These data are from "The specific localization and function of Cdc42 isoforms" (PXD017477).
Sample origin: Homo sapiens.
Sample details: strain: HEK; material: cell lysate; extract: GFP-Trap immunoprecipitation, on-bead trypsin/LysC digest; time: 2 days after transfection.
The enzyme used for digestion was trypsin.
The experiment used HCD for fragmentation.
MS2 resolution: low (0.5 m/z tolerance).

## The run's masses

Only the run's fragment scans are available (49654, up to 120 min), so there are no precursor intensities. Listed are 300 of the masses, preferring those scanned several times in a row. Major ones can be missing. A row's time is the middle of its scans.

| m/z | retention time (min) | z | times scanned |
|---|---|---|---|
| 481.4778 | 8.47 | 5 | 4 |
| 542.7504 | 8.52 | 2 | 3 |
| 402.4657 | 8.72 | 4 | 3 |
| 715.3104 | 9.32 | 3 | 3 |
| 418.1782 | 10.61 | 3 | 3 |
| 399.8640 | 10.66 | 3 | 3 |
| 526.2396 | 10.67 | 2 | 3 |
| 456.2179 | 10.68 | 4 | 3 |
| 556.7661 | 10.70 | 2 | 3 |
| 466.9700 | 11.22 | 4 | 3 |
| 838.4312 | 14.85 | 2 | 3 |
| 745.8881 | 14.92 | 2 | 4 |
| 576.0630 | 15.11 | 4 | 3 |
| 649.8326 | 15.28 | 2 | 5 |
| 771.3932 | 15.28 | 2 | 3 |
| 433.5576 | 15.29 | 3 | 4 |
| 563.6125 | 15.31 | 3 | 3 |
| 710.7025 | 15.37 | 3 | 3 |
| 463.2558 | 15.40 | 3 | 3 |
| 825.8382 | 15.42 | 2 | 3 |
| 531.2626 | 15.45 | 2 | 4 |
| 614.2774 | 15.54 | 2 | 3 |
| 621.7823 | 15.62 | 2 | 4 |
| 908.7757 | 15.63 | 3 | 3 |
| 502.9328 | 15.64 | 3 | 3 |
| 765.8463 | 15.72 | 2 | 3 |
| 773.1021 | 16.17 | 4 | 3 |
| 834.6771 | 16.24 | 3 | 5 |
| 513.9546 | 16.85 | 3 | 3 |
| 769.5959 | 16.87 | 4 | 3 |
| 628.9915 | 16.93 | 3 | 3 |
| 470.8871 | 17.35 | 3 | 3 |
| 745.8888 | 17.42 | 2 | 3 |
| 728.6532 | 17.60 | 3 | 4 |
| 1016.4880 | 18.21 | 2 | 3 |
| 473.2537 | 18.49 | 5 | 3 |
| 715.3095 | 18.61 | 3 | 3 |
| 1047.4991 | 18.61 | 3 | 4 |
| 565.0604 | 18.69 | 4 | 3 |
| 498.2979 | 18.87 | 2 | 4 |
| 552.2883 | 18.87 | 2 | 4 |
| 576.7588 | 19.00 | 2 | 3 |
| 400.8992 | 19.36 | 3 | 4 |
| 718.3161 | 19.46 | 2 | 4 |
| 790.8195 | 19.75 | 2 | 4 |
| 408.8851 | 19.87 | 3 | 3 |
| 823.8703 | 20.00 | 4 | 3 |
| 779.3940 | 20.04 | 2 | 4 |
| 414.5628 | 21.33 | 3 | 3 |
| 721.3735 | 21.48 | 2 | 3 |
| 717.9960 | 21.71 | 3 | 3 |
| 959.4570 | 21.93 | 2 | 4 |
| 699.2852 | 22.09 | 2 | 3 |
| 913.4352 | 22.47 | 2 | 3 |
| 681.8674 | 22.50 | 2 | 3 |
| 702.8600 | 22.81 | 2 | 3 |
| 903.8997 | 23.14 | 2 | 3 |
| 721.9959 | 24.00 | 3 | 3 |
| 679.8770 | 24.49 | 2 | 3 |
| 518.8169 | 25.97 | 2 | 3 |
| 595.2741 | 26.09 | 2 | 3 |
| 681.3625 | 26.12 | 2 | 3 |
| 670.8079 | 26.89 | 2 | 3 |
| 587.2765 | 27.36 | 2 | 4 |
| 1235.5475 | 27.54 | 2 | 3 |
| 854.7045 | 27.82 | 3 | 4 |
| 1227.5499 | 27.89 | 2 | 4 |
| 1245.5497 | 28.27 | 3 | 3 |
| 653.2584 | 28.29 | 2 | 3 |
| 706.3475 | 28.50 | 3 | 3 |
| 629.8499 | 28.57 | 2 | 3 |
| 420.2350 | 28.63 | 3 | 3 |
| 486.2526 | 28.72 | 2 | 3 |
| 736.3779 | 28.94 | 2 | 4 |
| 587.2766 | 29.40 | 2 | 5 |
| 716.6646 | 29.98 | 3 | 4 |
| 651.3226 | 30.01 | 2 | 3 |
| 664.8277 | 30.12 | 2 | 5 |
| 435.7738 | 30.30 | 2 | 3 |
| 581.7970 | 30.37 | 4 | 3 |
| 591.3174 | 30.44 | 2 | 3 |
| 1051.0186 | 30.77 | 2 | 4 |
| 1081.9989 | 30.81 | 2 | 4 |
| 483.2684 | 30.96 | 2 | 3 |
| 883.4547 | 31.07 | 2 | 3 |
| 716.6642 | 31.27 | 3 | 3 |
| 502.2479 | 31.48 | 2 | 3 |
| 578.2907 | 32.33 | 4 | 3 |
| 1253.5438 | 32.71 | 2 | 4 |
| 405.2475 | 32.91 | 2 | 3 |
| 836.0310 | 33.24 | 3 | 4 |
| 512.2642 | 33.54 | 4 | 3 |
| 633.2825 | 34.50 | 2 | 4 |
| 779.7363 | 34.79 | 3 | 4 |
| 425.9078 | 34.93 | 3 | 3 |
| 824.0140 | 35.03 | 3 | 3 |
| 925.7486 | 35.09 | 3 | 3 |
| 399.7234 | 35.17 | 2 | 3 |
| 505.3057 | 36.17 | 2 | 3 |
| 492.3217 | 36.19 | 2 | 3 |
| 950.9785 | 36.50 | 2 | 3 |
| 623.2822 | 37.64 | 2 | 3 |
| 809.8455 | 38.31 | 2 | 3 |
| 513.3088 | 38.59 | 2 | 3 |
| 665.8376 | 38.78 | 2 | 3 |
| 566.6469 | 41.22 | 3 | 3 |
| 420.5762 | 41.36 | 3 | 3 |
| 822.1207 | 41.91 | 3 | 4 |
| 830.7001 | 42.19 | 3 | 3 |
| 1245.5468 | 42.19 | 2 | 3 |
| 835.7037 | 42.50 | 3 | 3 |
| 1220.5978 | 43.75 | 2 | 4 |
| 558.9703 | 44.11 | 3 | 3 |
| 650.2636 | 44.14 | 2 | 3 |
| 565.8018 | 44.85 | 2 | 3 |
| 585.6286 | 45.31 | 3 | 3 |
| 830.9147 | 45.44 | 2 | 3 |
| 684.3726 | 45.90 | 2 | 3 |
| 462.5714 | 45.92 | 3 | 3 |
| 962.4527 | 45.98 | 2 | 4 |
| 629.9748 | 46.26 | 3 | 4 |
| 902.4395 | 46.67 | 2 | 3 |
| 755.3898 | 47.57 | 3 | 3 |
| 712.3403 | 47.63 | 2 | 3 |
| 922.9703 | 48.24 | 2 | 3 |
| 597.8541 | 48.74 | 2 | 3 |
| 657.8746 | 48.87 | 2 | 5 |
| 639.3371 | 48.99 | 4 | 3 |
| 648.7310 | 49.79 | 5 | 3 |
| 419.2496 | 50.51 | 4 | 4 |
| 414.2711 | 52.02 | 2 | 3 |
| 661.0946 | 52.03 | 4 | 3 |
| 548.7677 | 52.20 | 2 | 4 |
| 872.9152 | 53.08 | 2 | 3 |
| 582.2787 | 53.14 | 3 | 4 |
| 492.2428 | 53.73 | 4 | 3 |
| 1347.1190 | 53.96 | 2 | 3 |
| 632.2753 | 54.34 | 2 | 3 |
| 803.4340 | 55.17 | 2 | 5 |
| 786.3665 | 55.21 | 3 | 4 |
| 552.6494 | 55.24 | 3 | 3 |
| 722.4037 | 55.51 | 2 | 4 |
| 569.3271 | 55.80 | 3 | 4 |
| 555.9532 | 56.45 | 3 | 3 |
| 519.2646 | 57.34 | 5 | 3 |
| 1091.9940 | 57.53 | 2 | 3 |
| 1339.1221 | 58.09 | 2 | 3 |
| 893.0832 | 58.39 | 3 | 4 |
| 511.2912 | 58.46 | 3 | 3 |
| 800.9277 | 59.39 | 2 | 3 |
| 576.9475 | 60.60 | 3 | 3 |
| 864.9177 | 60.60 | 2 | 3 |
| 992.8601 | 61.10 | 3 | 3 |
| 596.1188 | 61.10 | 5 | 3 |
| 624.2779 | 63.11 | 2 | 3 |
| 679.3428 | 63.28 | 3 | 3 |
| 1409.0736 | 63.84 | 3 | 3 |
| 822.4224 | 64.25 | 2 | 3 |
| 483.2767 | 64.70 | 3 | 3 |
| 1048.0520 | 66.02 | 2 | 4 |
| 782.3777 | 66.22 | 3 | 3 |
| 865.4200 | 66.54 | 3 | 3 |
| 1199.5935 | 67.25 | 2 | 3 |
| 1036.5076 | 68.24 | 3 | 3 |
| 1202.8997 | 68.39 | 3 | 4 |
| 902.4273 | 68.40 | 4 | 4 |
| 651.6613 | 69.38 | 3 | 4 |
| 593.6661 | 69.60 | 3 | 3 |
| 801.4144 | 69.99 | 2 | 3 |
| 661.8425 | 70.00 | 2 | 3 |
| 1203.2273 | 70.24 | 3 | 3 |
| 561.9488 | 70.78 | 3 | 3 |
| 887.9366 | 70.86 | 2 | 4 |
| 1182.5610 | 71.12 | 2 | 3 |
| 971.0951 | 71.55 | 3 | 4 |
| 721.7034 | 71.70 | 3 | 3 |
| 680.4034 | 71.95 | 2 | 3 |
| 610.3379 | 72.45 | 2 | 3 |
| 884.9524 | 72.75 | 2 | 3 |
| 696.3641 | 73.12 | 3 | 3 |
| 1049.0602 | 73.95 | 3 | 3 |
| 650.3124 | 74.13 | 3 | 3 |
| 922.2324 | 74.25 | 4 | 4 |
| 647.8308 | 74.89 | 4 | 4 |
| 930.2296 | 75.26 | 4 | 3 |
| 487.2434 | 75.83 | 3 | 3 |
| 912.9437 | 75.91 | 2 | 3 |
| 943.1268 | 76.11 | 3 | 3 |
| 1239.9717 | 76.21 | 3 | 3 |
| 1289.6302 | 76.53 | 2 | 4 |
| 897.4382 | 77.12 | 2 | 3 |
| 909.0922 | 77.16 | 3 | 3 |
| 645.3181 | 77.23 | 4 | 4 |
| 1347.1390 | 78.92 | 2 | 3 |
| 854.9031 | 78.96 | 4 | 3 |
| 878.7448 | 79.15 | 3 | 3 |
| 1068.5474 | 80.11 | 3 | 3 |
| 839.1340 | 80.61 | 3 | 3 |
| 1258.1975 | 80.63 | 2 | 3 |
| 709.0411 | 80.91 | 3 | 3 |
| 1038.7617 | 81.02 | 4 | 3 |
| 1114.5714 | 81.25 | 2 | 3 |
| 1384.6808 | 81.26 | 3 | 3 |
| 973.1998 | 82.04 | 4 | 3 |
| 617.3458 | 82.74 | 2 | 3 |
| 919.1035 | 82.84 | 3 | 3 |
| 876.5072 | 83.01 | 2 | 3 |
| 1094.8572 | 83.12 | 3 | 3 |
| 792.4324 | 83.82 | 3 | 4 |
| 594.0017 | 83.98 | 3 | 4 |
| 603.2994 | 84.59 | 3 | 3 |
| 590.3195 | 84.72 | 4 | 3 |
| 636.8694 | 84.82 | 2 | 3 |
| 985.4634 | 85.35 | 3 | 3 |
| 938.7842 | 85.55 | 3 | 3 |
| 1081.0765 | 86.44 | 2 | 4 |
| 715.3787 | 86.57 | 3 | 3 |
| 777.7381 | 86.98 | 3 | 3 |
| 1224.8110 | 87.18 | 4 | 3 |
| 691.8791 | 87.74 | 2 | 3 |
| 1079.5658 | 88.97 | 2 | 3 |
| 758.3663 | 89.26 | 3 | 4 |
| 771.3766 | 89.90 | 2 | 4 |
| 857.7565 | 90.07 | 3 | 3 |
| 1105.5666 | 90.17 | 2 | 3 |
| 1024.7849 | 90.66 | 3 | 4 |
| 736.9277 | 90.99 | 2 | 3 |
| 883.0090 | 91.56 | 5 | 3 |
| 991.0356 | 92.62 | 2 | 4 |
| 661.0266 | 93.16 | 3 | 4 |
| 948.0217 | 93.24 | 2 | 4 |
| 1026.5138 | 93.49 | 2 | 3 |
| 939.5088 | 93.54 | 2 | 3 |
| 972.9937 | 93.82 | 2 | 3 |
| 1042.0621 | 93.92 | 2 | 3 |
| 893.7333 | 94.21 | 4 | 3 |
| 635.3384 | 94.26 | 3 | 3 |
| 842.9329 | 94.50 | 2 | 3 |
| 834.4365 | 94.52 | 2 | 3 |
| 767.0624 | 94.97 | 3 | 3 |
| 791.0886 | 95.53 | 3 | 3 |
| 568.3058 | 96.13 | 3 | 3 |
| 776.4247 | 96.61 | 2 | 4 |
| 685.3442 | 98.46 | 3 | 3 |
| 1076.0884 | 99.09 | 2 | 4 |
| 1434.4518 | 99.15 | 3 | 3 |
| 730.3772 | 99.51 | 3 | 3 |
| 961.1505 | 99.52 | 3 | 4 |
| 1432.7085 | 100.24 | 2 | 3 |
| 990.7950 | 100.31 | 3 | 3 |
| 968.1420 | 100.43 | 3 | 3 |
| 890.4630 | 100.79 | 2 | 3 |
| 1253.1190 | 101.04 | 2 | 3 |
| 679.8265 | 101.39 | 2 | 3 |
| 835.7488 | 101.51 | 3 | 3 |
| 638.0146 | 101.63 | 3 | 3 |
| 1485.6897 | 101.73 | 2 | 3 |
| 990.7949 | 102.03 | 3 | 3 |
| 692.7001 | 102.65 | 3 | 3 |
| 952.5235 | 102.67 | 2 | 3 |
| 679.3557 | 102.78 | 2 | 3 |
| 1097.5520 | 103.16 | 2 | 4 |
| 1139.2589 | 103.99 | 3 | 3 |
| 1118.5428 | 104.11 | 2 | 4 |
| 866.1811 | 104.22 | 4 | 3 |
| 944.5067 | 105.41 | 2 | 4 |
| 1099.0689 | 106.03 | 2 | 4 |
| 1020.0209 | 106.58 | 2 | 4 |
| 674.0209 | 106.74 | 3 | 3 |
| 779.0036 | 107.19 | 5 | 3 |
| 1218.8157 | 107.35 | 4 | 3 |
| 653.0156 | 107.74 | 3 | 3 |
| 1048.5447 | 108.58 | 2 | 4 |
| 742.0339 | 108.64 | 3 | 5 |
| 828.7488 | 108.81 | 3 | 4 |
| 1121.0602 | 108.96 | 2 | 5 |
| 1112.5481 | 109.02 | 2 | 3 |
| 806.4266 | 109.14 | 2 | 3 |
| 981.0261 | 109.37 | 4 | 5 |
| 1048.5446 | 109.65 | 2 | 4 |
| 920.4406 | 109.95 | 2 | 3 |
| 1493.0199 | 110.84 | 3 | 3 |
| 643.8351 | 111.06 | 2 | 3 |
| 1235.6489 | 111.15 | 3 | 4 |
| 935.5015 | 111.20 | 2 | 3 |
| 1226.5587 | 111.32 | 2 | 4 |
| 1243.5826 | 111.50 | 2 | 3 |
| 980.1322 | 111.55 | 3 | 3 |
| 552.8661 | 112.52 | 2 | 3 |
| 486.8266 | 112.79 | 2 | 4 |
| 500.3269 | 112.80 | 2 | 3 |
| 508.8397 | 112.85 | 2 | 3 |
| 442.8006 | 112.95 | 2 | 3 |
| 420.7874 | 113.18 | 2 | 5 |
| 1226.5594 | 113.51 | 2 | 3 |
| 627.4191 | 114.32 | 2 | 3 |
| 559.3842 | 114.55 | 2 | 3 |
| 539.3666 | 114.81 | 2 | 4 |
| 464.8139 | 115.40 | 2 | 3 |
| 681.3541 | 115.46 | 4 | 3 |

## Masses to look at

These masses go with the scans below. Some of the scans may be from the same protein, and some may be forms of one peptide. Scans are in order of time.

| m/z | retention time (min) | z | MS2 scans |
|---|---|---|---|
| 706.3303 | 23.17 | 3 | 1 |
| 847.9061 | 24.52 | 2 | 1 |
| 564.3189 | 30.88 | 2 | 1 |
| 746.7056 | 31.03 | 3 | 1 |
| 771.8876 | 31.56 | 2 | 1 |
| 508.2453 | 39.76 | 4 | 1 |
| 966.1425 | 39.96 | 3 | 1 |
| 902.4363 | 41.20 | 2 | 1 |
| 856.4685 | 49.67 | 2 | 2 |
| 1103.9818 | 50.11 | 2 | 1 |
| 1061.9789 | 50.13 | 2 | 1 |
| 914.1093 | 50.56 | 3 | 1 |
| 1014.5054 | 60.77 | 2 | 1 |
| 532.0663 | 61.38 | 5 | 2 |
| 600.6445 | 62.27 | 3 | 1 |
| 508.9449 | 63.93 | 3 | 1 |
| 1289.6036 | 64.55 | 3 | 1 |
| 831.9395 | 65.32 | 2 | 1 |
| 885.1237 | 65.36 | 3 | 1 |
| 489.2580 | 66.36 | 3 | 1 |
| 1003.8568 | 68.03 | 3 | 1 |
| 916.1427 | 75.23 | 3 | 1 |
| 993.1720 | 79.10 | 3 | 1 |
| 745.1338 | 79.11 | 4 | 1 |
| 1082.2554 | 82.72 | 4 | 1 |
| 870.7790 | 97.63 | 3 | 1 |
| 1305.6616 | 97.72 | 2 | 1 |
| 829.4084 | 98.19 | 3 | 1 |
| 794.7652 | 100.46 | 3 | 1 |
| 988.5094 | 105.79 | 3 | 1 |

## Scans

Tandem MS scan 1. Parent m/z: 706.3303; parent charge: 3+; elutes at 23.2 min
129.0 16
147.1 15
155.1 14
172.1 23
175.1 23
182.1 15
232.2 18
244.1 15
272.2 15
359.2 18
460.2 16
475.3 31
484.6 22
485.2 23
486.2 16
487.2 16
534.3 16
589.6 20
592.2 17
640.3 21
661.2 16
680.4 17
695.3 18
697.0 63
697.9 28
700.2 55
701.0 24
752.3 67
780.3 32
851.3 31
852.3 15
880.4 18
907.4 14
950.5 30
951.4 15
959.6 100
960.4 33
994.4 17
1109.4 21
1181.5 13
Peptide: none found

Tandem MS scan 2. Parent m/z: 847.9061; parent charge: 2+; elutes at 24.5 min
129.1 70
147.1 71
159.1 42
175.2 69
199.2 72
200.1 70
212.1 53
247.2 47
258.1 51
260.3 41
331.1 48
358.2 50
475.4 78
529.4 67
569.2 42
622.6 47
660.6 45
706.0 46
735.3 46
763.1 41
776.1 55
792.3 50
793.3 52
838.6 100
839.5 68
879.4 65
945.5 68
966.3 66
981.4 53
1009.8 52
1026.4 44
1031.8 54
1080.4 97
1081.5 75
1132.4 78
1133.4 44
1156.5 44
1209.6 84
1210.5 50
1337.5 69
Peptide: ASAQQENSSTCIGSAIK [90%]
Protein: CDKN2A-interacting protein (CDKN2AIP, Q9NXV6)
Ion assignments:
m/z 838.6: p-H2O 2+
m/z 1080.4: y11
m/z 1209.6: y12
m/z 475.4: y5
m/z 1081.5: y11 M+1
m/z 147.1: y1
m/z 129.1: y1-H2O
m/z 1337.5: y13
m/z 966.3: y10
m/z 879.4: y9
m/z 212.1: b3-H2O
m/z 792.3: y8
m/z 358.2: b4
m/z 1210.5: y12 M+1
m/z 331.1: y3
m/z 159.1: b2
m/z 260.3: y2

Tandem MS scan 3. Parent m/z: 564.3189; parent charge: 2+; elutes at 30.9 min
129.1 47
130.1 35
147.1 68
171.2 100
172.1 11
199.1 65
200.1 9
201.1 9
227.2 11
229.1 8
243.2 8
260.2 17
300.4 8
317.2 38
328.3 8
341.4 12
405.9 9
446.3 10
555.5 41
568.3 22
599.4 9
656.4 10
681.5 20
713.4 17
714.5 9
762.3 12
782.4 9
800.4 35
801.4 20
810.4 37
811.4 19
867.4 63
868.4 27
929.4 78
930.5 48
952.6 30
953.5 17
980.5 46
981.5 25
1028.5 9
Peptide: VVESGGPEILK [99%]
Protein: HEAT repeat-containing protein 1 (HEATR1, Q9H583)
Ion assignments:
m/z 171.2: a2
m/z 929.4: y9
m/z 147.1: y1
m/z 199.1: b2
m/z 930.5: y9 M+1
m/z 129.1: y1-H2O
m/z 555.5: p-H2O 2+
m/z 800.4: y8
m/z 868.4: b9
m/z 801.4: y8 M+1
m/z 260.2: y2
m/z 713.4: y7
m/z 656.4: y6
m/z 599.4: y5
m/z 782.4: y8-H2O
m/z 1028.5: y10
m/z 714.5: y7 M+1
m/z 328.3: b3
m/z 243.2: y2-NH3
m/z 300.4: y5 2+

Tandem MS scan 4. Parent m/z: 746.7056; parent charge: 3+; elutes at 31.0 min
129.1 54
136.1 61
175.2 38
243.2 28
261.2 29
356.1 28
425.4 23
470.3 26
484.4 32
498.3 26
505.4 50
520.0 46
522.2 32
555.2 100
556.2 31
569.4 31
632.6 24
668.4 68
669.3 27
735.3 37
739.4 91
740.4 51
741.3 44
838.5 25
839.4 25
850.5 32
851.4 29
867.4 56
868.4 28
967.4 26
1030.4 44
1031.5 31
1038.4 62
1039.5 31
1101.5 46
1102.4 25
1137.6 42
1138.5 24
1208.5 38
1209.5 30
Peptide: ASQASTHGNLAVAYQALGAHDR [99%]
Protein: Tetratricopeptide repeat protein 28 (TTC28, Q96AY4)
Ion assignments:
m/z 555.2: y5
m/z 739.4: y7
m/z 668.4: y6
m/z 1038.4: b11
m/z 136.1: immonium Y
m/z 867.4: y8
m/z 520.0: b11 2+
m/z 1101.5: y10
m/z 1030.4: y9
m/z 1137.6: b12
m/z 1208.5: b13
m/z 175.2: y1
m/z 484.4: b10 2+
m/z 1031.5: y9 M+1
m/z 569.4: b12 2+
m/z 556.2: y5 M+1
m/z 1039.5: b11 M+1
m/z 1209.5: b13 M+1
m/z 868.4: y8 M+1
m/z 669.3: y6 M+1
m/z 967.4: b10
m/z 498.3: y4
m/z 1102.4: y10 M+1
m/z 1138.5: b12 M+1

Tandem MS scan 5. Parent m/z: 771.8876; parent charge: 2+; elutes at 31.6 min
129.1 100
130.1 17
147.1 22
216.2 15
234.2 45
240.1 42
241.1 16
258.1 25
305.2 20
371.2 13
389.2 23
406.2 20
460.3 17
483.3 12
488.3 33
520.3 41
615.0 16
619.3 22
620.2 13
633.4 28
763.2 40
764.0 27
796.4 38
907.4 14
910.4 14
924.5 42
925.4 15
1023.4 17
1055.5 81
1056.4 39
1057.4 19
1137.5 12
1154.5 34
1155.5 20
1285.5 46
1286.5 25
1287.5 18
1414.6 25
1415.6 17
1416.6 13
Peptide: KEMVMQYINTASK [99%]
Protein: Protein diaphanous homolog 3 (DIAPH3, Q9NSV4)
Ion assignments:
m/z 129.1: y1-H2O
m/z 1055.5: y9
m/z 1285.5: y11
m/z 234.2: y2
m/z 240.1: b2-H2O
m/z 924.5: y8
m/z 520.3: y5
m/z 763.2: p-H2O 2+
m/z 1056.4: y9 M+1
m/z 796.4: y7
m/z 1154.5: y10
m/z 488.3: b4
m/z 633.4: y6
m/z 1414.6: y12
m/z 1286.5: y11 M+1
m/z 258.1: b2
m/z 389.2: b3
m/z 147.1: y1
m/z 619.3: b5
m/z 305.2: y3
m/z 1155.5: y10 M+1
m/z 406.2: y4
m/z 1415.6: y12 M+1
m/z 1023.4: b8
m/z 460.3: a4
m/z 925.4: y8 M+1
m/z 216.2: y2-H2O
m/z 907.4: y8-NH3
m/z 910.4: b7
m/z 371.2: b3-H2O
m/z 1137.5: b9

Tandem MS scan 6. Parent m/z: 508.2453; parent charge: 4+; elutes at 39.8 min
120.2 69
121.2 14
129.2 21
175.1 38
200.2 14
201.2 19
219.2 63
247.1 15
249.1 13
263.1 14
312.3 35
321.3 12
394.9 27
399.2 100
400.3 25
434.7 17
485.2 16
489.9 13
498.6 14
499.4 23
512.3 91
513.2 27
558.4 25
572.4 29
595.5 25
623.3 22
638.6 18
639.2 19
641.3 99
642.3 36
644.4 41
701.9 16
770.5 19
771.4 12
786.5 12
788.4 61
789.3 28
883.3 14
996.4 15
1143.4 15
Peptide: VFDEHKEEDLFELSHR [99%]
Protein: Protein diaphanous homolog 3 (DIAPH3, Q9NSV4)
Ion assignments:
m/z 399.2: y3
m/z 641.3: y5
m/z 512.3: y4
m/z 120.2: immonium F
m/z 219.2: a2
m/z 788.4: y6
m/z 644.4: y15 3+
m/z 175.1: y1
m/z 642.3: y5 M+1
m/z 312.3: y2
m/z 789.3: y6 M+1
m/z 394.9: y6 2+
m/z 513.2: y4 M+1
m/z 400.3: y3 M+1
m/z 595.5: y14 3+
m/z 623.3: y5-H2O
m/z 770.5: y12 2+
m/z 701.9: y11 2+
m/z 247.1: b2
m/z 200.2: y3 2+
m/z 321.3: y5 2+

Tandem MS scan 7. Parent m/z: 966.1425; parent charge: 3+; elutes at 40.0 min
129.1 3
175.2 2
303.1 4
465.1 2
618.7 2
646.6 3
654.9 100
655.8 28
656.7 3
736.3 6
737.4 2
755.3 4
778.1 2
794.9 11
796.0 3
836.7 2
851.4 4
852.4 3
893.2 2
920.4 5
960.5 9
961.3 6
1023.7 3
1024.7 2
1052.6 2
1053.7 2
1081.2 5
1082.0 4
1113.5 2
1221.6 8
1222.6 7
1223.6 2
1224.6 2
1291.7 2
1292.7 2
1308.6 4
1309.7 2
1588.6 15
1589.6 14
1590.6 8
Peptide: RRIPVSQPGMADPHQLFDDTSSAQSR [90%]
Protein: Protein YIF1B (YIF1B, Q5BJH7)
Ion assignments:
m/z 654.9: b12 2+ or y18 3+
m/z 1588.6: y14
m/z 1589.6: y14 M+1
m/z 794.9: y14 2+
m/z 960.5: p-H2O 3+
m/z 736.3: y7
m/z 1081.2: b19 2+
m/z 851.4: y8
m/z 1308.6: b12
m/z 129.1: a1
m/z 1023.7: b18 2+
m/z 1309.7: b12 M+1
m/z 737.4: y7 M+1
m/z 1291.7: b12-NH3
m/z 1113.5: y10
m/z 175.2: y1
m/z 1292.7: b12-NH3 M+1

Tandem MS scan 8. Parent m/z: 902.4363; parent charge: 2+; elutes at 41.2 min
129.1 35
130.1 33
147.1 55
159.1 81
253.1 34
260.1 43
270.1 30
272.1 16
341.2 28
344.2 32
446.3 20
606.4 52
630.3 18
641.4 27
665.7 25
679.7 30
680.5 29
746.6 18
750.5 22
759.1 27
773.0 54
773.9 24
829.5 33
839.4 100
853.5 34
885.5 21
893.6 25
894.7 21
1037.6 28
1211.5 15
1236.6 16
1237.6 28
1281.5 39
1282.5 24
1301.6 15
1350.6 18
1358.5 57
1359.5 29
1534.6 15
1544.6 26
Peptide: IRPHEMTENCFWIK [90%]
Protein: Protein diaphanous homolog 3 (DIAPH3, Q9NSV4)
Ion assignments:
m/z 159.1: immonium W
m/z 1358.5: b11
m/z 147.1: y1
m/z 773.0: b12 2+
m/z 606.4: b10 2+
m/z 260.1: y2
m/z 129.1: y1-H2O
m/z 253.1: b2-NH3
m/z 829.5: b13 2+
m/z 270.1: b2
m/z 1359.5: b11 M+1
m/z 1544.6: b12
m/z 893.6: p-H2O 2+
m/z 446.3: y3
m/z 1211.5: b10
m/z 1534.6: y12

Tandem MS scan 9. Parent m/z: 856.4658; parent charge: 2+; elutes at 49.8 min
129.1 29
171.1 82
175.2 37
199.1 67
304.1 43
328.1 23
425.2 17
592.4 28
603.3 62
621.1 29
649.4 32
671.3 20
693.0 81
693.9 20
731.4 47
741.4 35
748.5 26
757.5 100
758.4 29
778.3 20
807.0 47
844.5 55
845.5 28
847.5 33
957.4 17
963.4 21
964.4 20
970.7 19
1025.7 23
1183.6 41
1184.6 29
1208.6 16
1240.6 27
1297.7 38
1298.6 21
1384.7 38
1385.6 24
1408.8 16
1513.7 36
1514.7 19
Against scan 3, this peptide measures about 584.29 Da heavier. Shared peaks include scan 3's b2 and b3. Moved by the same mass, divided by the ion's charge: scan 3's y1 to 731.4 (y6 here), y2 to 844.5 (y7 here), y5 to 1183.6 (y10 here), y5 2+ to 592.4 (y10 2+ here), y6 to 1240.6 (y11 here).
Peptide: VVESGGPEILKGLEER [99%]
Protein: HEAT repeat-containing protein 1 (HEATR1, Q9H583)
Ion assignments:
m/z 757.5: y14 2+
m/z 171.1: a2
m/z 693.0: y13 2+
m/z 199.1: b2
m/z 603.3: y5
m/z 844.5: y7
m/z 807.0: y15 2+
m/z 731.4: y6
m/z 304.1: y2
m/z 1183.6: y10
m/z 1297.7: y12
m/z 1384.7: y13
m/z 175.2: y1
m/z 1513.7: y14
m/z 847.5: p-H2O 2+
m/z 649.4: y12 2+
m/z 621.1: y11 2+
m/z 1184.6: y10 M+1
m/z 592.4: y10 2+
m/z 845.5: y7 M+1
m/z 1240.6: y11
m/z 748.5: y14-H2O 2+
m/z 1385.6: y13 M+1
m/z 328.1: b3
m/z 963.4: b10-H2O
m/z 1298.6: y12 M+1
m/z 1514.7: y14 M+1
m/z 957.4: y8
m/z 1408.8: b14

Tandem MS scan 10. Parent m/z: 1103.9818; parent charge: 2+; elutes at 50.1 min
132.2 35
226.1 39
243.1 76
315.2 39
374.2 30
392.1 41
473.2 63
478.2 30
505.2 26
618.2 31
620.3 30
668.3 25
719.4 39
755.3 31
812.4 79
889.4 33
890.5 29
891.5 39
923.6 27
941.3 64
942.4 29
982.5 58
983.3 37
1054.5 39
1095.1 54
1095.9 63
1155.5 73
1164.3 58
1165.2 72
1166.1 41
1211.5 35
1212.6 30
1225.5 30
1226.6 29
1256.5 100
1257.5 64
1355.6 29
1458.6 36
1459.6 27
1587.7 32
Peptide: NQDDFECVTTLEGHENEVK [90%]
Protein: Probable cytosolic iron-sulfur protein assembly protein CIAO1 (CIAO1, O76071)
Ion assignments:
m/z 1256.5: y11
m/z 812.4: y7
m/z 243.1: b2
m/z 1155.5: y10
m/z 941.3: y8
m/z 1257.5: y11 M+1
m/z 1095.9: p-NH3 2+
m/z 473.2: b4
m/z 1095.1: p-H2O 2+
m/z 1054.5: y9
m/z 226.1: b2-NH3
m/z 1458.6: y13
m/z 1587.7: y14
m/z 618.2: y5
m/z 755.3: y6
m/z 620.3: b5
m/z 942.4: y8 M+1
m/z 1355.6: y12
m/z 1459.6: y13 M+1

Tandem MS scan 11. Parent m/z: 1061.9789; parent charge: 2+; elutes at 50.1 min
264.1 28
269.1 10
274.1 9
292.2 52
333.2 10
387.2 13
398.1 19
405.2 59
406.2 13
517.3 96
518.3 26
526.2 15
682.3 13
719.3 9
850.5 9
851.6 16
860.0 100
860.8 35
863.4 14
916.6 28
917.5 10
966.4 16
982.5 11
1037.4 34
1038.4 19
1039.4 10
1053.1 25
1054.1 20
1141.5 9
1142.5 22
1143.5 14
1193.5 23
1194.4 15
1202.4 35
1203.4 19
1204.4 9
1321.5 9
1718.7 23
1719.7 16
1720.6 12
Peptide: QYLPGNEQGVACSGSDPSWK [90%]
Protein: Probable cytosolic iron-sulfur protein assembly protein CIAO1 (CIAO1, O76071)
Ion assignments:
m/z 860.0: y17 2+
m/z 517.3: y4
m/z 405.2: b3
m/z 292.2: b2
m/z 1037.4: y10
m/z 264.1: a2
m/z 916.6: y18 2+
m/z 518.3: y4 M+1
m/z 1053.1: p-H2O 2+
m/z 1193.5: y12
m/z 1718.7: y17
m/z 1038.4: y10 M+1
m/z 1719.7: y17 M+1
m/z 966.4: y9
m/z 1194.4: y12 M+1
m/z 863.4: y8
m/z 406.2: b3 M+1
m/z 387.2: b3-H2O
m/z 333.2: y2
m/z 719.3: y6
m/z 1321.5: y13
m/z 274.1: b2-H2O

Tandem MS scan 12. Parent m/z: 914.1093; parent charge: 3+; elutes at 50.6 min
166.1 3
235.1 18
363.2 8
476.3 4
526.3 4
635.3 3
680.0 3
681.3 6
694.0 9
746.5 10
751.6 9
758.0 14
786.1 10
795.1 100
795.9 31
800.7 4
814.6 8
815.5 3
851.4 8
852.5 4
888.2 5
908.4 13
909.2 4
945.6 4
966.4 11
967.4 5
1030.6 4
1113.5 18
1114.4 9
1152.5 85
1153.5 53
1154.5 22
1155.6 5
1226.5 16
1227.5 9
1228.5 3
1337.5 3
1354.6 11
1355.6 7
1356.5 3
Relative to scan 7, the neutral mass is about 156.10 Da lighter. Shared peaks include that scan's y8, y10 and y14 2+. Shifted by that mass, divided by the ion's charge: that scan's b12 to 1152.5 (b11 here), b18 2+ to 945.6 (b17 2+ here).
Peptide: RIPVSQPGMADPHQLFDDTSSAQSR [90%]
Protein: Protein YIF1B (YIF1B, Q5BJH7)
Ion assignments:
m/z 795.1: y14 2+
m/z 1152.5: b11
m/z 1153.5: b11 M+1
m/z 1113.5: y10
m/z 1226.5: y11
m/z 758.0: b14 2+
m/z 908.4: p-H2O 3+
m/z 1354.6: y12
m/z 966.4: y9
m/z 786.1: y14-H2O 2+ or y22-H2O 3+
m/z 746.5: y13 2+
m/z 694.0: b13 2+
m/z 1114.4: y10 M+1
m/z 1227.5: y11 M+1
m/z 851.4: y8
m/z 814.6: b15 2+
m/z 1355.6: y12 M+1
m/z 681.3: b6
m/z 967.4: y9 M+1
m/z 1030.6: y19 2+
m/z 945.6: b17 2+
m/z 1337.5: y12-NH3
m/z 635.3: y6

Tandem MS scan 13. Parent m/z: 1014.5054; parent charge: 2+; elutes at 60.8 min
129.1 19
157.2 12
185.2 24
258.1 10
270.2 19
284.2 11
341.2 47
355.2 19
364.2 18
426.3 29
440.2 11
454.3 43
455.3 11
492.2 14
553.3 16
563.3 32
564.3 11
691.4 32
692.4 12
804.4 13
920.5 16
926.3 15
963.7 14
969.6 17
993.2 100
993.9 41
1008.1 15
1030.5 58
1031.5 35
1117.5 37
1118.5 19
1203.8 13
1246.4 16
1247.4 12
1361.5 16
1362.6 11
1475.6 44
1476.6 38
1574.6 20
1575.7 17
Peptide: ALVGLVNDESPEIQAQCNK [90%]
Protein: TELO2-interacting protein 1 homolog (TTI1, O43156)
Ion assignments:
m/z 1030.5: y9
m/z 341.2: b4
m/z 1475.6: y13
m/z 454.3: b5
m/z 1476.6: y13 M+1
m/z 1117.5: y10
m/z 1031.5: y9 M+1
m/z 563.3: y5
m/z 691.4: y6
m/z 426.3: a5
m/z 185.2: b2
m/z 1574.6: y14
m/z 129.1: y1-H2O
m/z 1118.5: y10 M+1
m/z 364.2: y3
m/z 1575.7: y14 M+1
m/z 1361.5: y12
m/z 1246.4: y11
m/z 553.3: b6
m/z 492.2: y4
m/z 804.4: y7
m/z 1247.4: y11 M+1
m/z 692.4: y6 M+1
m/z 157.2: a2
m/z 1362.6: y12 M+1
m/z 564.3: y5 M+1
m/z 455.3: b5 M+1
m/z 284.2: b3

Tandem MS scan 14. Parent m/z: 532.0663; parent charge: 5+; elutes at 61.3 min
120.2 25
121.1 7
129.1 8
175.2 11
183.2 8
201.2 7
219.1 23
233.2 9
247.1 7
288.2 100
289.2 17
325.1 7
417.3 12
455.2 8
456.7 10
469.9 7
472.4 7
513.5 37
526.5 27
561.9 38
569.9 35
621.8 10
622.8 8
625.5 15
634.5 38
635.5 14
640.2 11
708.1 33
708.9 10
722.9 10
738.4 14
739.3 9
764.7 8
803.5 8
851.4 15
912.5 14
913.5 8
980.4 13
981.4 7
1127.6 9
Relative to scan 6, the neutral mass is about 626.34 Da heavier. Shared peaks include that scan's b2 and y1. Shifted by that mass, divided by the ion's charge: scan 6's y3 2+ to 513.5 (y8 2+ here), y6 2+ to 708.1 (y11 2+ here).
Peptide: VFDEHKEEDLFELSHRLEDIR [99%]
Protein: Protein diaphanous homolog 3 (DIAPH3, Q9NSV4)
Ion assignments:
m/z 288.2: y2
m/z 634.5: y10 2+ or y15 3+
m/z 513.5: y8 2+
m/z 569.9: y9 2+
m/z 708.1: y11 2+
m/z 120.2: immonium F
m/z 219.1: a2
m/z 625.5: y10-H2O 2+
m/z 738.4: b6-H2O
m/z 175.2: y1
m/z 722.9: y17 3+
m/z 621.8: b10 2+
m/z 1127.6: b18 2+
m/z 739.3: b6-H2O M+1
m/z 764.7: y12 2+
m/z 469.9: y7 2+
m/z 247.1: b2
m/z 472.4: y11 3+

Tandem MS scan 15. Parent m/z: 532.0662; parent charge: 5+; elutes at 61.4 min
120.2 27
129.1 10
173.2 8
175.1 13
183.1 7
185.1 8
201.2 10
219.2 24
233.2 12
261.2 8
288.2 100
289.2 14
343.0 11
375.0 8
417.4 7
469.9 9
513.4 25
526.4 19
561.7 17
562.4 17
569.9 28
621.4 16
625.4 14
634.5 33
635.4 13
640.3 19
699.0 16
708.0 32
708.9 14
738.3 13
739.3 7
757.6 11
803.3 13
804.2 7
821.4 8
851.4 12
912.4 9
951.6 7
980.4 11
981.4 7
The same precursor as scan 14 and at about the same time. Shared peaks include that scan's y1, y2, y7 2+, y8 2+, y9 2+ and y11 2+.
Peptide: VFDEHKEEDLFELSHRLEDIR [90%]
Protein: Protein diaphanous homolog 3 (DIAPH3, Q9NSV4)
Ion assignments:
m/z 288.2: y2
m/z 634.5: y10 2+
m/z 708.0: y11 2+
m/z 569.9: y9 2+
m/z 120.2: immonium F
m/z 513.4: y8 2+
m/z 219.2: a2
m/z 699.0: y11-H2O 2+
m/z 625.4: y10-H2O 2+
m/z 175.1: y1
m/z 738.3: b6-H2O
m/z 469.9: y7 2+
m/z 417.4: y10-H2O 3+

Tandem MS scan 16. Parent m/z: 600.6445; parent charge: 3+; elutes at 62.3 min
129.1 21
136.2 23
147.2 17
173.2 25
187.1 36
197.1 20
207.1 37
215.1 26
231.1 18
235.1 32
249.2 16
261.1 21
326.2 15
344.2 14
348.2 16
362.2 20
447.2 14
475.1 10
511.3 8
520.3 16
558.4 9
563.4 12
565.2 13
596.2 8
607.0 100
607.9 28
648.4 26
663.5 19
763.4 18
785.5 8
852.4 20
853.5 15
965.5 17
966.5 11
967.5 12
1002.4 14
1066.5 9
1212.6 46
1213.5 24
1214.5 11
Peptide: LTEMIPLCNHPASFVK [90%]
Protein: FAST kinase domain-containing protein 1, mitochondrial (FASTKD1, Q53R41)
Ion assignments:
m/z 607.0: y11 2+
m/z 1212.6: y11
m/z 187.1: a2
m/z 648.4: y6
m/z 215.1: b2
m/z 1213.5: y11 M+1
m/z 129.1: y1-H2O
m/z 197.1: b2-H2O or y3 2+
m/z 663.5: y12 2+
m/z 147.2: y1
m/z 326.2: b3-H2O
m/z 1002.4: y9
m/z 447.2: a4
m/z 344.2: b3
m/z 475.1: b4
m/z 558.4: y10 2+
m/z 785.5: y7

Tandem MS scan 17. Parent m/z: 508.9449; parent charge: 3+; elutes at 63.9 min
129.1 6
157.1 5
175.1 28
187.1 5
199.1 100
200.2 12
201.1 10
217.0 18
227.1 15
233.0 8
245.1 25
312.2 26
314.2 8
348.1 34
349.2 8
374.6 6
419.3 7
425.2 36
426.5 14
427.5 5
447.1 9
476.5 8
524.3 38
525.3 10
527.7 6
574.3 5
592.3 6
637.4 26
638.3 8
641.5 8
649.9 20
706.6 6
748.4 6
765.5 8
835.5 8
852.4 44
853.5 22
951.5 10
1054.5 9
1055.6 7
Peptide: LIDECVSQIVLHR [90%]
Protein: Protein diaphanous homolog 3 (DIAPH3, Q9NSV4)
Ion assignments:
m/z 199.1: a2
m/z 852.4: y7
m/z 524.3: y4
m/z 425.2: y3
m/z 175.1: y1
m/z 312.2: y2
m/z 637.4: y5
m/z 853.5: y7 M+1
m/z 649.9: y11 2+
m/z 227.1: b2
m/z 525.3: y4 M+1
m/z 951.5: y8
m/z 1054.5: y9
m/z 638.3: y5 M+1
m/z 835.5: y7-NH3
m/z 765.5: y6
m/z 314.2: a3
m/z 476.5: y8 2+
m/z 1055.6: y9 M+1
m/z 592.3: y10 2+
m/z 706.6: y12 2+
m/z 748.4: y6-NH3
m/z 527.7: y9 2+
m/z 574.3: b5

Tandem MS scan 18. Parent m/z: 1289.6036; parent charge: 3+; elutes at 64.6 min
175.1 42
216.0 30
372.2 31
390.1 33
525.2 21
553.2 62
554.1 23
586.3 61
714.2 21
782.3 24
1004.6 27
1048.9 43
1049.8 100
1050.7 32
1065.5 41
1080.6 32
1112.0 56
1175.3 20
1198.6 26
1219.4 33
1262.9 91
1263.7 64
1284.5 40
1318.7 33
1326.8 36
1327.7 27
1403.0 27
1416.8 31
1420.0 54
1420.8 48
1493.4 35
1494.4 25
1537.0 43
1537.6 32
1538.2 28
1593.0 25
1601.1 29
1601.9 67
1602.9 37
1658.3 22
Peptide: SSSQYIESFWQSSQSQNFTAHDKQPSVLSSGYQK [90%]
Protein: Torsin-1A-interacting protein 1 (TOR1AIP1, Q5JTV8)
Ion assignments:
m/z 1262.9: y23 2+
m/z 553.2: b5
m/z 1112.0: b19 2+ or y20 2+
m/z 1420.0: y25 2+
m/z 1537.0: y27 2+
m/z 175.1: b2
m/z 1065.5: y10
m/z 1326.8: y24 2+
m/z 1493.4: y26 2+
m/z 390.1: b4
m/z 1219.4: y22 2+
m/z 372.2: b4-H2O
m/z 1601.1: y28 2+
m/z 1198.6: b10-NH3 or b32 3+
m/z 782.3: y7
m/z 554.1: b5 M+1
m/z 525.2: a5
m/z 1175.3: y21 2+

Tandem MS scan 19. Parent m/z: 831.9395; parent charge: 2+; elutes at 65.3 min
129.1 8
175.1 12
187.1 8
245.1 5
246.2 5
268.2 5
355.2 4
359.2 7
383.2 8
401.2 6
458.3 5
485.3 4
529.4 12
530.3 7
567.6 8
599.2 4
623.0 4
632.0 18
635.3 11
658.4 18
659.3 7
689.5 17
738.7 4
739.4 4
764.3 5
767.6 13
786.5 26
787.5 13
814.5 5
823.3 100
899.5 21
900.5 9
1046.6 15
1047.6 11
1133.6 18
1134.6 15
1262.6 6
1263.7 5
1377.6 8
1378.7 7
Peptide: EGVDESFIKEAVLAR [99%]
Protein: HEAT repeat-containing protein 1 (HEATR1, Q9H583)
Ion assignments:
m/z 823.3: p-H2O 2+
m/z 786.5: y7
m/z 899.5: y8
m/z 658.4: y6
m/z 632.0: y11 2+
m/z 1133.6: y10
m/z 689.5: y12 2+
m/z 1046.6: y9
m/z 767.6: y14 2+
m/z 787.5: y7 M+1
m/z 175.1: y1
m/z 529.4: y5
m/z 1047.6: y9 M+1
m/z 900.5: y8 M+1
m/z 567.6: y10 2+
m/z 383.2: b4-H2O
m/z 187.1: b2
m/z 1377.6: y12
m/z 1378.7: y12 M+1
m/z 659.3: y6 M+1
m/z 359.2: y3
m/z 1262.6: y11
m/z 401.2: b4
m/z 458.3: y4
m/z 764.3: b7
m/z 1263.7: y11 M+1
m/z 246.2: y2
m/z 268.2: b3-H2O
m/z 599.2: b6-H2O
m/z 623.0: y11-H2O 2+

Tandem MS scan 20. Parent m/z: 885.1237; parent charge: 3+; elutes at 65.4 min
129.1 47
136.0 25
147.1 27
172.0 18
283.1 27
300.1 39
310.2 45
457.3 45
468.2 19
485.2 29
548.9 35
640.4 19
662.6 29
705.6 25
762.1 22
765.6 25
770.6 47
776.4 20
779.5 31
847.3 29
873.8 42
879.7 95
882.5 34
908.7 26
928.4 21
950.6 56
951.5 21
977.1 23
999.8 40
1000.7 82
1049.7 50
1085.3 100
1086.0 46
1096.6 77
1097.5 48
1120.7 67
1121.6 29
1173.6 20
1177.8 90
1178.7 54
Peptide: NGQNAAVVHRFESFPAGSTLIFYK [99%]
Protein: Torsin-1A-interacting protein 1 (TOR1AIP1, Q5JTV8)
Ion assignments:
m/z 1085.3: y19 2+
m/z 1177.8: y21 2+
m/z 1096.6: y10
m/z 1120.7: y20 2+
m/z 950.6: y16 2+
m/z 1049.7: y18 2+
m/z 1097.5: y10 M+1
m/z 770.6: b14-H2O 2+
m/z 129.1: y1-H2O
m/z 310.2: y2
m/z 457.3: y3
m/z 999.8: y9 or y17 2+
m/z 300.1: b3
m/z 548.9: y10 2+
m/z 779.5: b14 2+
m/z 662.6: b12 2+
m/z 847.3: y23 3+
m/z 485.2: b5
m/z 147.1: y1
m/z 283.1: b3-NH3
m/z 136.0: immonium Y
m/z 977.1: b19-H2O 2+
m/z 928.4: y8
m/z 468.2: b5-NH3
m/z 172.0: b2

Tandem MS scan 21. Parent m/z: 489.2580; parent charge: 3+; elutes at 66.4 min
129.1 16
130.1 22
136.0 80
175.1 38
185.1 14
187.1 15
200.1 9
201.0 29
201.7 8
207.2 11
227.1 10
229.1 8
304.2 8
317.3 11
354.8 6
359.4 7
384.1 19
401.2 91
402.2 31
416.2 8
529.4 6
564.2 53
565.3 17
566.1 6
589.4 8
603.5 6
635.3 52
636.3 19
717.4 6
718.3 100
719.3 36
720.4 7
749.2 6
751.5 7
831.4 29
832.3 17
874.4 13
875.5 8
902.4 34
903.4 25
Peptide: IRFWDLAYPER [99%]
Protein: Phosphoinositide 3-kinase regulatory subunit 4 (PIK3R4, Q99570)
Ion assignments:
m/z 718.3: b5
m/z 401.2: y3
m/z 136.0: immonium Y
m/z 564.2: y4
m/z 635.3: y5
m/z 175.1: y1
m/z 719.3: b5 M+1
m/z 902.4: b7
m/z 402.2: y3 M+1
m/z 201.0: y3 2+
m/z 831.4: b6
m/z 903.4: b7 M+1
m/z 636.3: y5 M+1
m/z 384.1: y3-NH3
m/z 832.3: b6 M+1
m/z 565.3: y4 M+1
m/z 304.2: y2
m/z 416.2: b6 2+
m/z 603.5: b4

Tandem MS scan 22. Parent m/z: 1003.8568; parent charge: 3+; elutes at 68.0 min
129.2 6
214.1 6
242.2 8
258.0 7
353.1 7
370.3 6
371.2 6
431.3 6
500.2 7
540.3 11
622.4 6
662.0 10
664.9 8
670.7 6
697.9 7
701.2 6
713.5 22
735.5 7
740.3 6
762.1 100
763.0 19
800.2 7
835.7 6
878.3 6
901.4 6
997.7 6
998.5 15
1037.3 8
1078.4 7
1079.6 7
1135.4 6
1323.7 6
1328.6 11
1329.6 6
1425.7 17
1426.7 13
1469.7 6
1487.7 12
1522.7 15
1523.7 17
Peptide: QLQQLEKELETFPPPEDLHDKFVTK [90%]
Protein: Protein diaphanous homolog 3 (DIAPH3, Q9NSV4)
Ion assignments:
m/z 762.1: y13 2+
m/z 713.5: y12 2+
m/z 1425.7: y12
m/z 1523.7: y13 M+1
m/z 1522.7: y13
m/z 1426.7: y12 M+1
m/z 1487.7: b12
m/z 1328.6: y11
m/z 662.0: b11-H2O 2+
m/z 242.2: b2
m/z 664.9: y11 2+
m/z 735.5: b12-H2O 2+
m/z 353.1: b3-NH3
m/z 370.3: b3
m/z 622.4: y5
m/z 129.2: y1-H2O
m/z 740.3: b6
m/z 835.7: y14 2+
m/z 214.1: a2
m/z 1135.4: y19 2+
m/z 1469.7: b12-H2O
m/z 1329.6: y11 M+1
m/z 670.7: b11 2+

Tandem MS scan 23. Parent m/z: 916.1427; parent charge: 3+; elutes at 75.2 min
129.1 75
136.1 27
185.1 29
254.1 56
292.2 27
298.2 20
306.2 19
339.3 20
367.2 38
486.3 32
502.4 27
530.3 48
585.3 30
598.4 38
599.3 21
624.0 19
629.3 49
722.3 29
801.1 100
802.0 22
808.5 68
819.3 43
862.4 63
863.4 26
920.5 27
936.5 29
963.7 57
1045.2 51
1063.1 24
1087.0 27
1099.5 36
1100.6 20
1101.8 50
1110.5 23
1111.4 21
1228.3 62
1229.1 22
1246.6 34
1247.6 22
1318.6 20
Peptide: KYPGVIYVPEPWAFYTLHVSSRH [99%]
Protein: Ceroid-lipofuscinosis neuronal protein 6 (CLN6, Q9NWW5)
Ion assignments:
m/z 801.1: y13 2+
m/z 1228.3: y21 2+
m/z 963.7: y16 2+
m/z 1045.2: y17 2+
m/z 1101.8: y18 2+
m/z 819.3: y21 3+
m/z 1099.5: y9
m/z 1246.6: y10
m/z 486.3: y4
m/z 585.3: y5
m/z 722.3: y6
m/z 936.5: y8
m/z 292.2: b2
m/z 920.5: b8
m/z 136.1: immonium Y
m/z 1247.6: y10 M+1
m/z 1100.6: y9 M+1
m/z 624.0: y10 2+

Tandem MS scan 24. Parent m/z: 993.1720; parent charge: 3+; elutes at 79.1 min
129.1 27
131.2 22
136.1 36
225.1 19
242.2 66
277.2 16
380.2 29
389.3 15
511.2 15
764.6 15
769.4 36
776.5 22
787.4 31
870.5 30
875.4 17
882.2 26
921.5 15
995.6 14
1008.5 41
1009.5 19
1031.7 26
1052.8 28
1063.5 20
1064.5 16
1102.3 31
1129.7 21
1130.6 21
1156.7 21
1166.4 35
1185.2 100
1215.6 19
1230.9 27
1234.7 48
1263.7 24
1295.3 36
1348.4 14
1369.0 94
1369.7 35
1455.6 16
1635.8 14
Peptide: LQFEEQVNNIKPDIMAVSTACEEIKK [90%]
Protein: Protein diaphanous homolog 3 (DIAPH3, Q9NSV4)
Ion assignments:
m/z 1369.0: y24 2+
m/z 242.2: b2
m/z 1008.5: y9
m/z 769.4: y14 2+
m/z 1295.3: y23 2+
m/z 1166.4: y21 2+ or b21 2+
m/z 1102.3: y20 2+
m/z 1052.8: y19 2+
m/z 129.1: y1-H2O
m/z 1230.9: y22 2+
m/z 882.2: y16 2+
m/z 1215.6: b10
m/z 1009.5: y9 M+1
m/z 225.1: b2-NH3
m/z 921.5: y8
m/z 389.3: b3
m/z 995.6: y18 2+

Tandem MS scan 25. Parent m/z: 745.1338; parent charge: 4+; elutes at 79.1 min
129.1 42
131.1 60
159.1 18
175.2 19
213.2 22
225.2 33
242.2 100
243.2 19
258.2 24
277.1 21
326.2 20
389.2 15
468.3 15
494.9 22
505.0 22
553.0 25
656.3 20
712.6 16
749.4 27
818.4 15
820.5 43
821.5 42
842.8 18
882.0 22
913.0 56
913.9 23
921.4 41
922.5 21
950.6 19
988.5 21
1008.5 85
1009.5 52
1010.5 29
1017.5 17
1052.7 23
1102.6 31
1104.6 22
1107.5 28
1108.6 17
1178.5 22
Same neutral mass as scan 24, at another charge and at about the same time. The peaks in common include scan 24's b2, b3, y8, y9, y16 2+ and y19 2+.
Peptide: LQFEEQVNNIKPDIMAVSTACEEIKK [90%]
Protein: Protein diaphanous homolog 3 (DIAPH3, Q9NSV4)
Ion assignments:
m/z 242.2: b2
m/z 1008.5: y9
m/z 913.0: y24 3+
m/z 1009.5: y9 M+1
m/z 820.5: y7
m/z 129.1: y1-H2O
m/z 921.4: y8
m/z 225.2: b2-NH3
m/z 1102.6: b9
m/z 1107.5: y10
m/z 749.4: y6
m/z 258.2: y2-NH3
m/z 1052.7: y19 2+
m/z 882.0: y16 2+
m/z 1178.5: y11
m/z 505.0: y9 2+
m/z 494.9: b8 2+
m/z 922.5: y8 M+1
m/z 988.5: b8
m/z 1108.6: y10 M+1
m/z 389.2: b3
m/z 818.4: y15 2+

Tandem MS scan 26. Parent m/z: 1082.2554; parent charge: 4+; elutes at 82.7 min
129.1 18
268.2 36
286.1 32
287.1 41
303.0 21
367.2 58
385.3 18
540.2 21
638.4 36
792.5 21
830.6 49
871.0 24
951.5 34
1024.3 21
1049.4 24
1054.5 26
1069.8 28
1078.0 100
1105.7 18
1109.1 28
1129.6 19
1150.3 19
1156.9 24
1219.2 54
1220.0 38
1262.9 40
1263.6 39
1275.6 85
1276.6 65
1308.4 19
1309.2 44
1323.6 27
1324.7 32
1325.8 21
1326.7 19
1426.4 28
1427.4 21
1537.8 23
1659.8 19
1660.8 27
Peptide: none found

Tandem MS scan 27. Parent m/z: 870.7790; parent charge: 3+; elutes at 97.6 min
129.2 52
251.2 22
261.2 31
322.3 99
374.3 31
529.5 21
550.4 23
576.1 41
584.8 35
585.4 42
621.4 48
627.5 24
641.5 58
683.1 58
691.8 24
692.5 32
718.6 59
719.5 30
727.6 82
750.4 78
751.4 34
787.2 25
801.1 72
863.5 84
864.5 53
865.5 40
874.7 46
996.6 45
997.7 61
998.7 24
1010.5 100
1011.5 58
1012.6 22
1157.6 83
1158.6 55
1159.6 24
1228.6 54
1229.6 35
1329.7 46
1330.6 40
Peptide: KEELTSHQSQLTAFFLEALDFR [99%]
Protein: HEAT repeat-containing protein 1 (HEATR1, Q9H583)
Ion assignments:
m/z 1010.5: y8
m/z 322.3: y2
m/z 863.5: y7
m/z 1157.6: y9
m/z 727.6: b13 2+
m/z 750.4: y6
m/z 801.1: b14 2+
m/z 641.5: b11 2+
m/z 1011.5: y8 M+1
m/z 1158.6: y9 M+1
m/z 1228.6: y10
m/z 864.5: y7 M+1
m/z 621.4: y5
m/z 1329.7: y11
m/z 874.7: b15 2+
m/z 1330.6: y11 M+1
m/z 1229.6: y10 M+1
m/z 584.8: b10 2+
m/z 751.4: y6 M+1
m/z 691.8: b12 2+
m/z 550.4: y4

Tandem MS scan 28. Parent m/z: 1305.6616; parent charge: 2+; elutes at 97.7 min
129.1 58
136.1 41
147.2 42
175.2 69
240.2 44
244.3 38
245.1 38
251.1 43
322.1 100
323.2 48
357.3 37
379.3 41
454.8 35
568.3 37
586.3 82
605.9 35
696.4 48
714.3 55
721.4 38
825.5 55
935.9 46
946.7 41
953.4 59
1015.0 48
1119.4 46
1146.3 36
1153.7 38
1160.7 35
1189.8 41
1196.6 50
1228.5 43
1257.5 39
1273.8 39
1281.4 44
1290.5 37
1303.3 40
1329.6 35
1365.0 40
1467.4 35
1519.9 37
Same neutral mass as scan 27, at another charge and at about the same time. Recurring here: that scan's y2, y10 and y11.
Peptide: KEELTSHQSQLTAFFLEALDFR [90%]
Protein: HEAT repeat-containing protein 1 (HEATR1, Q9H583)
Ion assignments:
m/z 322.1: y2
m/z 175.2: y1
m/z 953.4: b8
m/z 825.5: b7
m/z 1281.4: b11
m/z 1228.5: y10
m/z 1329.6: y11

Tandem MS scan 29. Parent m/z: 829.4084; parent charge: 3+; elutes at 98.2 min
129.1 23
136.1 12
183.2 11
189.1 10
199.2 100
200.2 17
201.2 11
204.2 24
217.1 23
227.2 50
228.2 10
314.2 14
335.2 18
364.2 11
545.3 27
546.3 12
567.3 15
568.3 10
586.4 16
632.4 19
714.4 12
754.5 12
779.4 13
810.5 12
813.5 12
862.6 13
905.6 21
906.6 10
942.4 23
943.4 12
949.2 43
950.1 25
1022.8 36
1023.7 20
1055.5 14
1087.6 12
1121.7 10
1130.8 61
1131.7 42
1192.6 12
Peptide: LLSEFSSCLADQHLYFSPLMGK [90%]
Protein: FAST kinase domain-containing protein 1, mitochondrial (FASTKD1, Q53R41)
Ion assignments:
m/z 199.2: a2
m/z 1130.8: y20 2+
m/z 227.2: b2
m/z 949.2: y17 2+
m/z 1022.8: y18 2+
m/z 545.3: y5
m/z 204.2: y2
m/z 942.4: y8
m/z 129.1: y1-H2O
m/z 905.6: y16 2+
m/z 632.4: y6
m/z 335.2: y3
m/z 314.2: b3
m/z 1055.5: y9
m/z 779.4: y7
m/z 546.3: y5 M+1
m/z 810.5: y14 2+
m/z 943.4: y8 M+1
m/z 1192.6: y10
m/z 136.1: immonium Y
m/z 1121.7: y20-H2O 2+

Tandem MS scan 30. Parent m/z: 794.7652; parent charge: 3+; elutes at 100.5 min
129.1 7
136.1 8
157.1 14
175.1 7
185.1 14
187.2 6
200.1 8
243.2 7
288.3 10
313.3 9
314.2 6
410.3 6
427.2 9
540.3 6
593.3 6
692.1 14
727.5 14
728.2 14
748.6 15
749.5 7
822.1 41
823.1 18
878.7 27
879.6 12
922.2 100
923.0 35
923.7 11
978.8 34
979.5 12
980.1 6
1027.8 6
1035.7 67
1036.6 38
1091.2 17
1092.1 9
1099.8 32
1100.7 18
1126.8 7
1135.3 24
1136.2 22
Peptide: IAQNLSIFLSSFRVPYEEIR [99%]
Protein: Protein diaphanous homolog 3 (DIAPH3, Q9NSV4)
Ion assignments:
m/z 922.2: y15 2+
m/z 1035.7: y17 2+
m/z 822.1: y13 2+
m/z 978.8: y16 2+
m/z 1099.8: y18 2+
m/z 878.7: y14 2+
m/z 1135.3: y19 2+
m/z 748.6: y12 2+
m/z 692.1: y11 2+
m/z 185.1: b2
m/z 157.1: a2 or y1-H2O
m/z 288.3: y2
m/z 427.2: b4
m/z 313.3: b3
m/z 136.1: immonium Y
m/z 175.1: y1
m/z 410.3: b4-NH3
m/z 540.3: b5

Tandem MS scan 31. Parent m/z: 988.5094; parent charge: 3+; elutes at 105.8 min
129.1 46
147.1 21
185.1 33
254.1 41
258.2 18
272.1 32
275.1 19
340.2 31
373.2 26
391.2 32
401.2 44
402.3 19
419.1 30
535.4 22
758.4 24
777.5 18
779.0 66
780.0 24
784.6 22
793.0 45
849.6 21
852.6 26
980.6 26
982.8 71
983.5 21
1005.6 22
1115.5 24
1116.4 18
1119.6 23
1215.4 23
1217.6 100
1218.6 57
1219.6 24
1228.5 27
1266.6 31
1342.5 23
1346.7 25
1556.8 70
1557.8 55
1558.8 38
Peptide: SENERLQEELNKNLFDNLIEFLQK [90%]
Protein: Origin recognition complex subunit 3 (ORC3, Q9UBD5)
Ion assignments:
m/z 982.8: p-H2O 3+
m/z 129.1: y1-H2O
m/z 793.0: b13 2+
m/z 1266.6: y10
m/z 1228.5: b10
m/z 980.6: b16 2+ or y16-H2O 2+
m/z 1115.5: b9
m/z 1215.4: b20 2+
m/z 1119.6: y9
m/z 1342.5: b11
m/z 535.4: y4
m/z 147.1: y1
m/z 849.6: b14 2+
m/z 275.1: y2
m/z 777.5: y6
m/z 1116.4: b9 M+1
m/z 258.2: y2-NH3

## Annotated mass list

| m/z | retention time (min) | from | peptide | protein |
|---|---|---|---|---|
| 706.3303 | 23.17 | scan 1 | not assigned | - |
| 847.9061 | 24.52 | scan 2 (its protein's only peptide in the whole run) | ASAQQENSSTCIGSAIK | CDKN2AIP (rests on one peptide) |
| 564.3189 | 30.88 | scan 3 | VVESGGPEILK | HEATR1 |
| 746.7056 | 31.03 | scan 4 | ASQASTHGNLAVAYQALGAHDR | TTC28 |
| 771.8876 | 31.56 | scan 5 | KEMVMQYINTASK | DIAPH3 |
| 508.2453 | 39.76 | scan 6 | VFDEHKEEDLFELSHR | DIAPH3 |
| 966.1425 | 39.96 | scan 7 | RRIPVSQPGMADPHQLFDDTSSAQSR | YIF1B |
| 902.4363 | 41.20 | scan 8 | IRPHEMTENCFWIK | DIAPH3 |
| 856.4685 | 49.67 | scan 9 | VVESGGPEILKGLEER | HEATR1 |
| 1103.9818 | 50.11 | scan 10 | NQDDFECVTTLEGHENEVK | CIAO1 |
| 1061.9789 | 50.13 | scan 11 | QYLPGNEQGVACSGSDPSWK | CIAO1 |
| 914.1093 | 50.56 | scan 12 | RIPVSQPGMADPHQLFDDTSSAQSR | YIF1B |
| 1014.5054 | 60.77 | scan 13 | ALVGLVNDESPEIQAQCNK | TTI1 |
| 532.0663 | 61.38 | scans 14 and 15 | VFDEHKEEDLFELSHRLEDIR | DIAPH3 |
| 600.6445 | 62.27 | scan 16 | LTEMIPLCNHPASFVK | FASTKD1 |
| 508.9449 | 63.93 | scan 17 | LIDECVSQIVLHR | DIAPH3 |
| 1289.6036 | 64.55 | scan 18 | SSSQYIESFWQSSQSQNFTAHDKQPSVLSSGYQK | TOR1AIP1 |
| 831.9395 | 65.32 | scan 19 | EGVDESFIKEAVLAR | HEATR1 |
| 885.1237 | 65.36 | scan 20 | NGQNAAVVHRFESFPAGSTLIFYK | TOR1AIP1 |
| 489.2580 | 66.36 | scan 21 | IRFWDLAYPER | PIK3R4 |
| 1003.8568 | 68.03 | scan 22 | QLQQLEKELETFPPPEDLHDKFVTK | DIAPH3 |
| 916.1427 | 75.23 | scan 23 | KYPGVIYVPEPWAFYTLHVSSRH | CLN6 |
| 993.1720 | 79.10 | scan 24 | LQFEEQVNNIKPDIMAVSTACEEIKK | DIAPH3 |
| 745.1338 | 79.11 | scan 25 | LQFEEQVNNIKPDIMAVSTACEEIKK | DIAPH3 |
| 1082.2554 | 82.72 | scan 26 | not assigned | - |
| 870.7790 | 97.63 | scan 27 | KEELTSHQSQLTAFFLEALDFR | HEATR1 |
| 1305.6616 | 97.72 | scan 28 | KEELTSHQSQLTAFFLEALDFR | HEATR1 |
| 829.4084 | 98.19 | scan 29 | LLSEFSSCLADQHLYFSPLMGK | FASTKD1 |
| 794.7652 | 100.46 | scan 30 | IAQNLSIFLSSFRVPYEEIR | DIAPH3 |
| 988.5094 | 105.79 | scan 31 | SENERLQEELNKNLFDNLIEFLQK | ORC3 |

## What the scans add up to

- Scans 3, 9, 19, 27 and 28: 4 peptides of HEAT repeat-containing protein 1 (HEATR1, Q9H583). These scans cover residues 511-525, 1534-1549 and 1857-1878 of its 2144 residues.
- Scans 5, 6, 8, 14, 15, 17, 22, 24, 25 and 30: 8 peptides of Protein diaphanous homolog 3 (DIAPH3, Q9NSV4). These scans cover residues 152-164, 391-411, 460-472, 654-667, 719-738, 807-832 and 928-952 of its 1193 residues.
- Scans 7 and 12: 2 peptides of Protein YIF1B (YIF1B, Q5BJH7). These scans cover residues 23-48 of its 314 residues.
- Scans 10 and 11: 2 peptides of Probable cytosolic iron-sulfur protein assembly protein CIAO1 (CIAO1, O76071). These scans cover residues 91-109 and 223-242 of its 339 residues.
- Scans 16 and 29: 2 peptides of FAST kinase domain-containing protein 1, mitochondrial (FASTKD1, Q53R41). These scans cover residues 154-175 and 293-308 of its 847 residues.
- Scans 18 and 20: 2 peptides of Torsin-1A-interacting protein 1 (TOR1AIP1, Q5JTV8). These scans cover residues 252-285 and 471-494 of its 583 residues.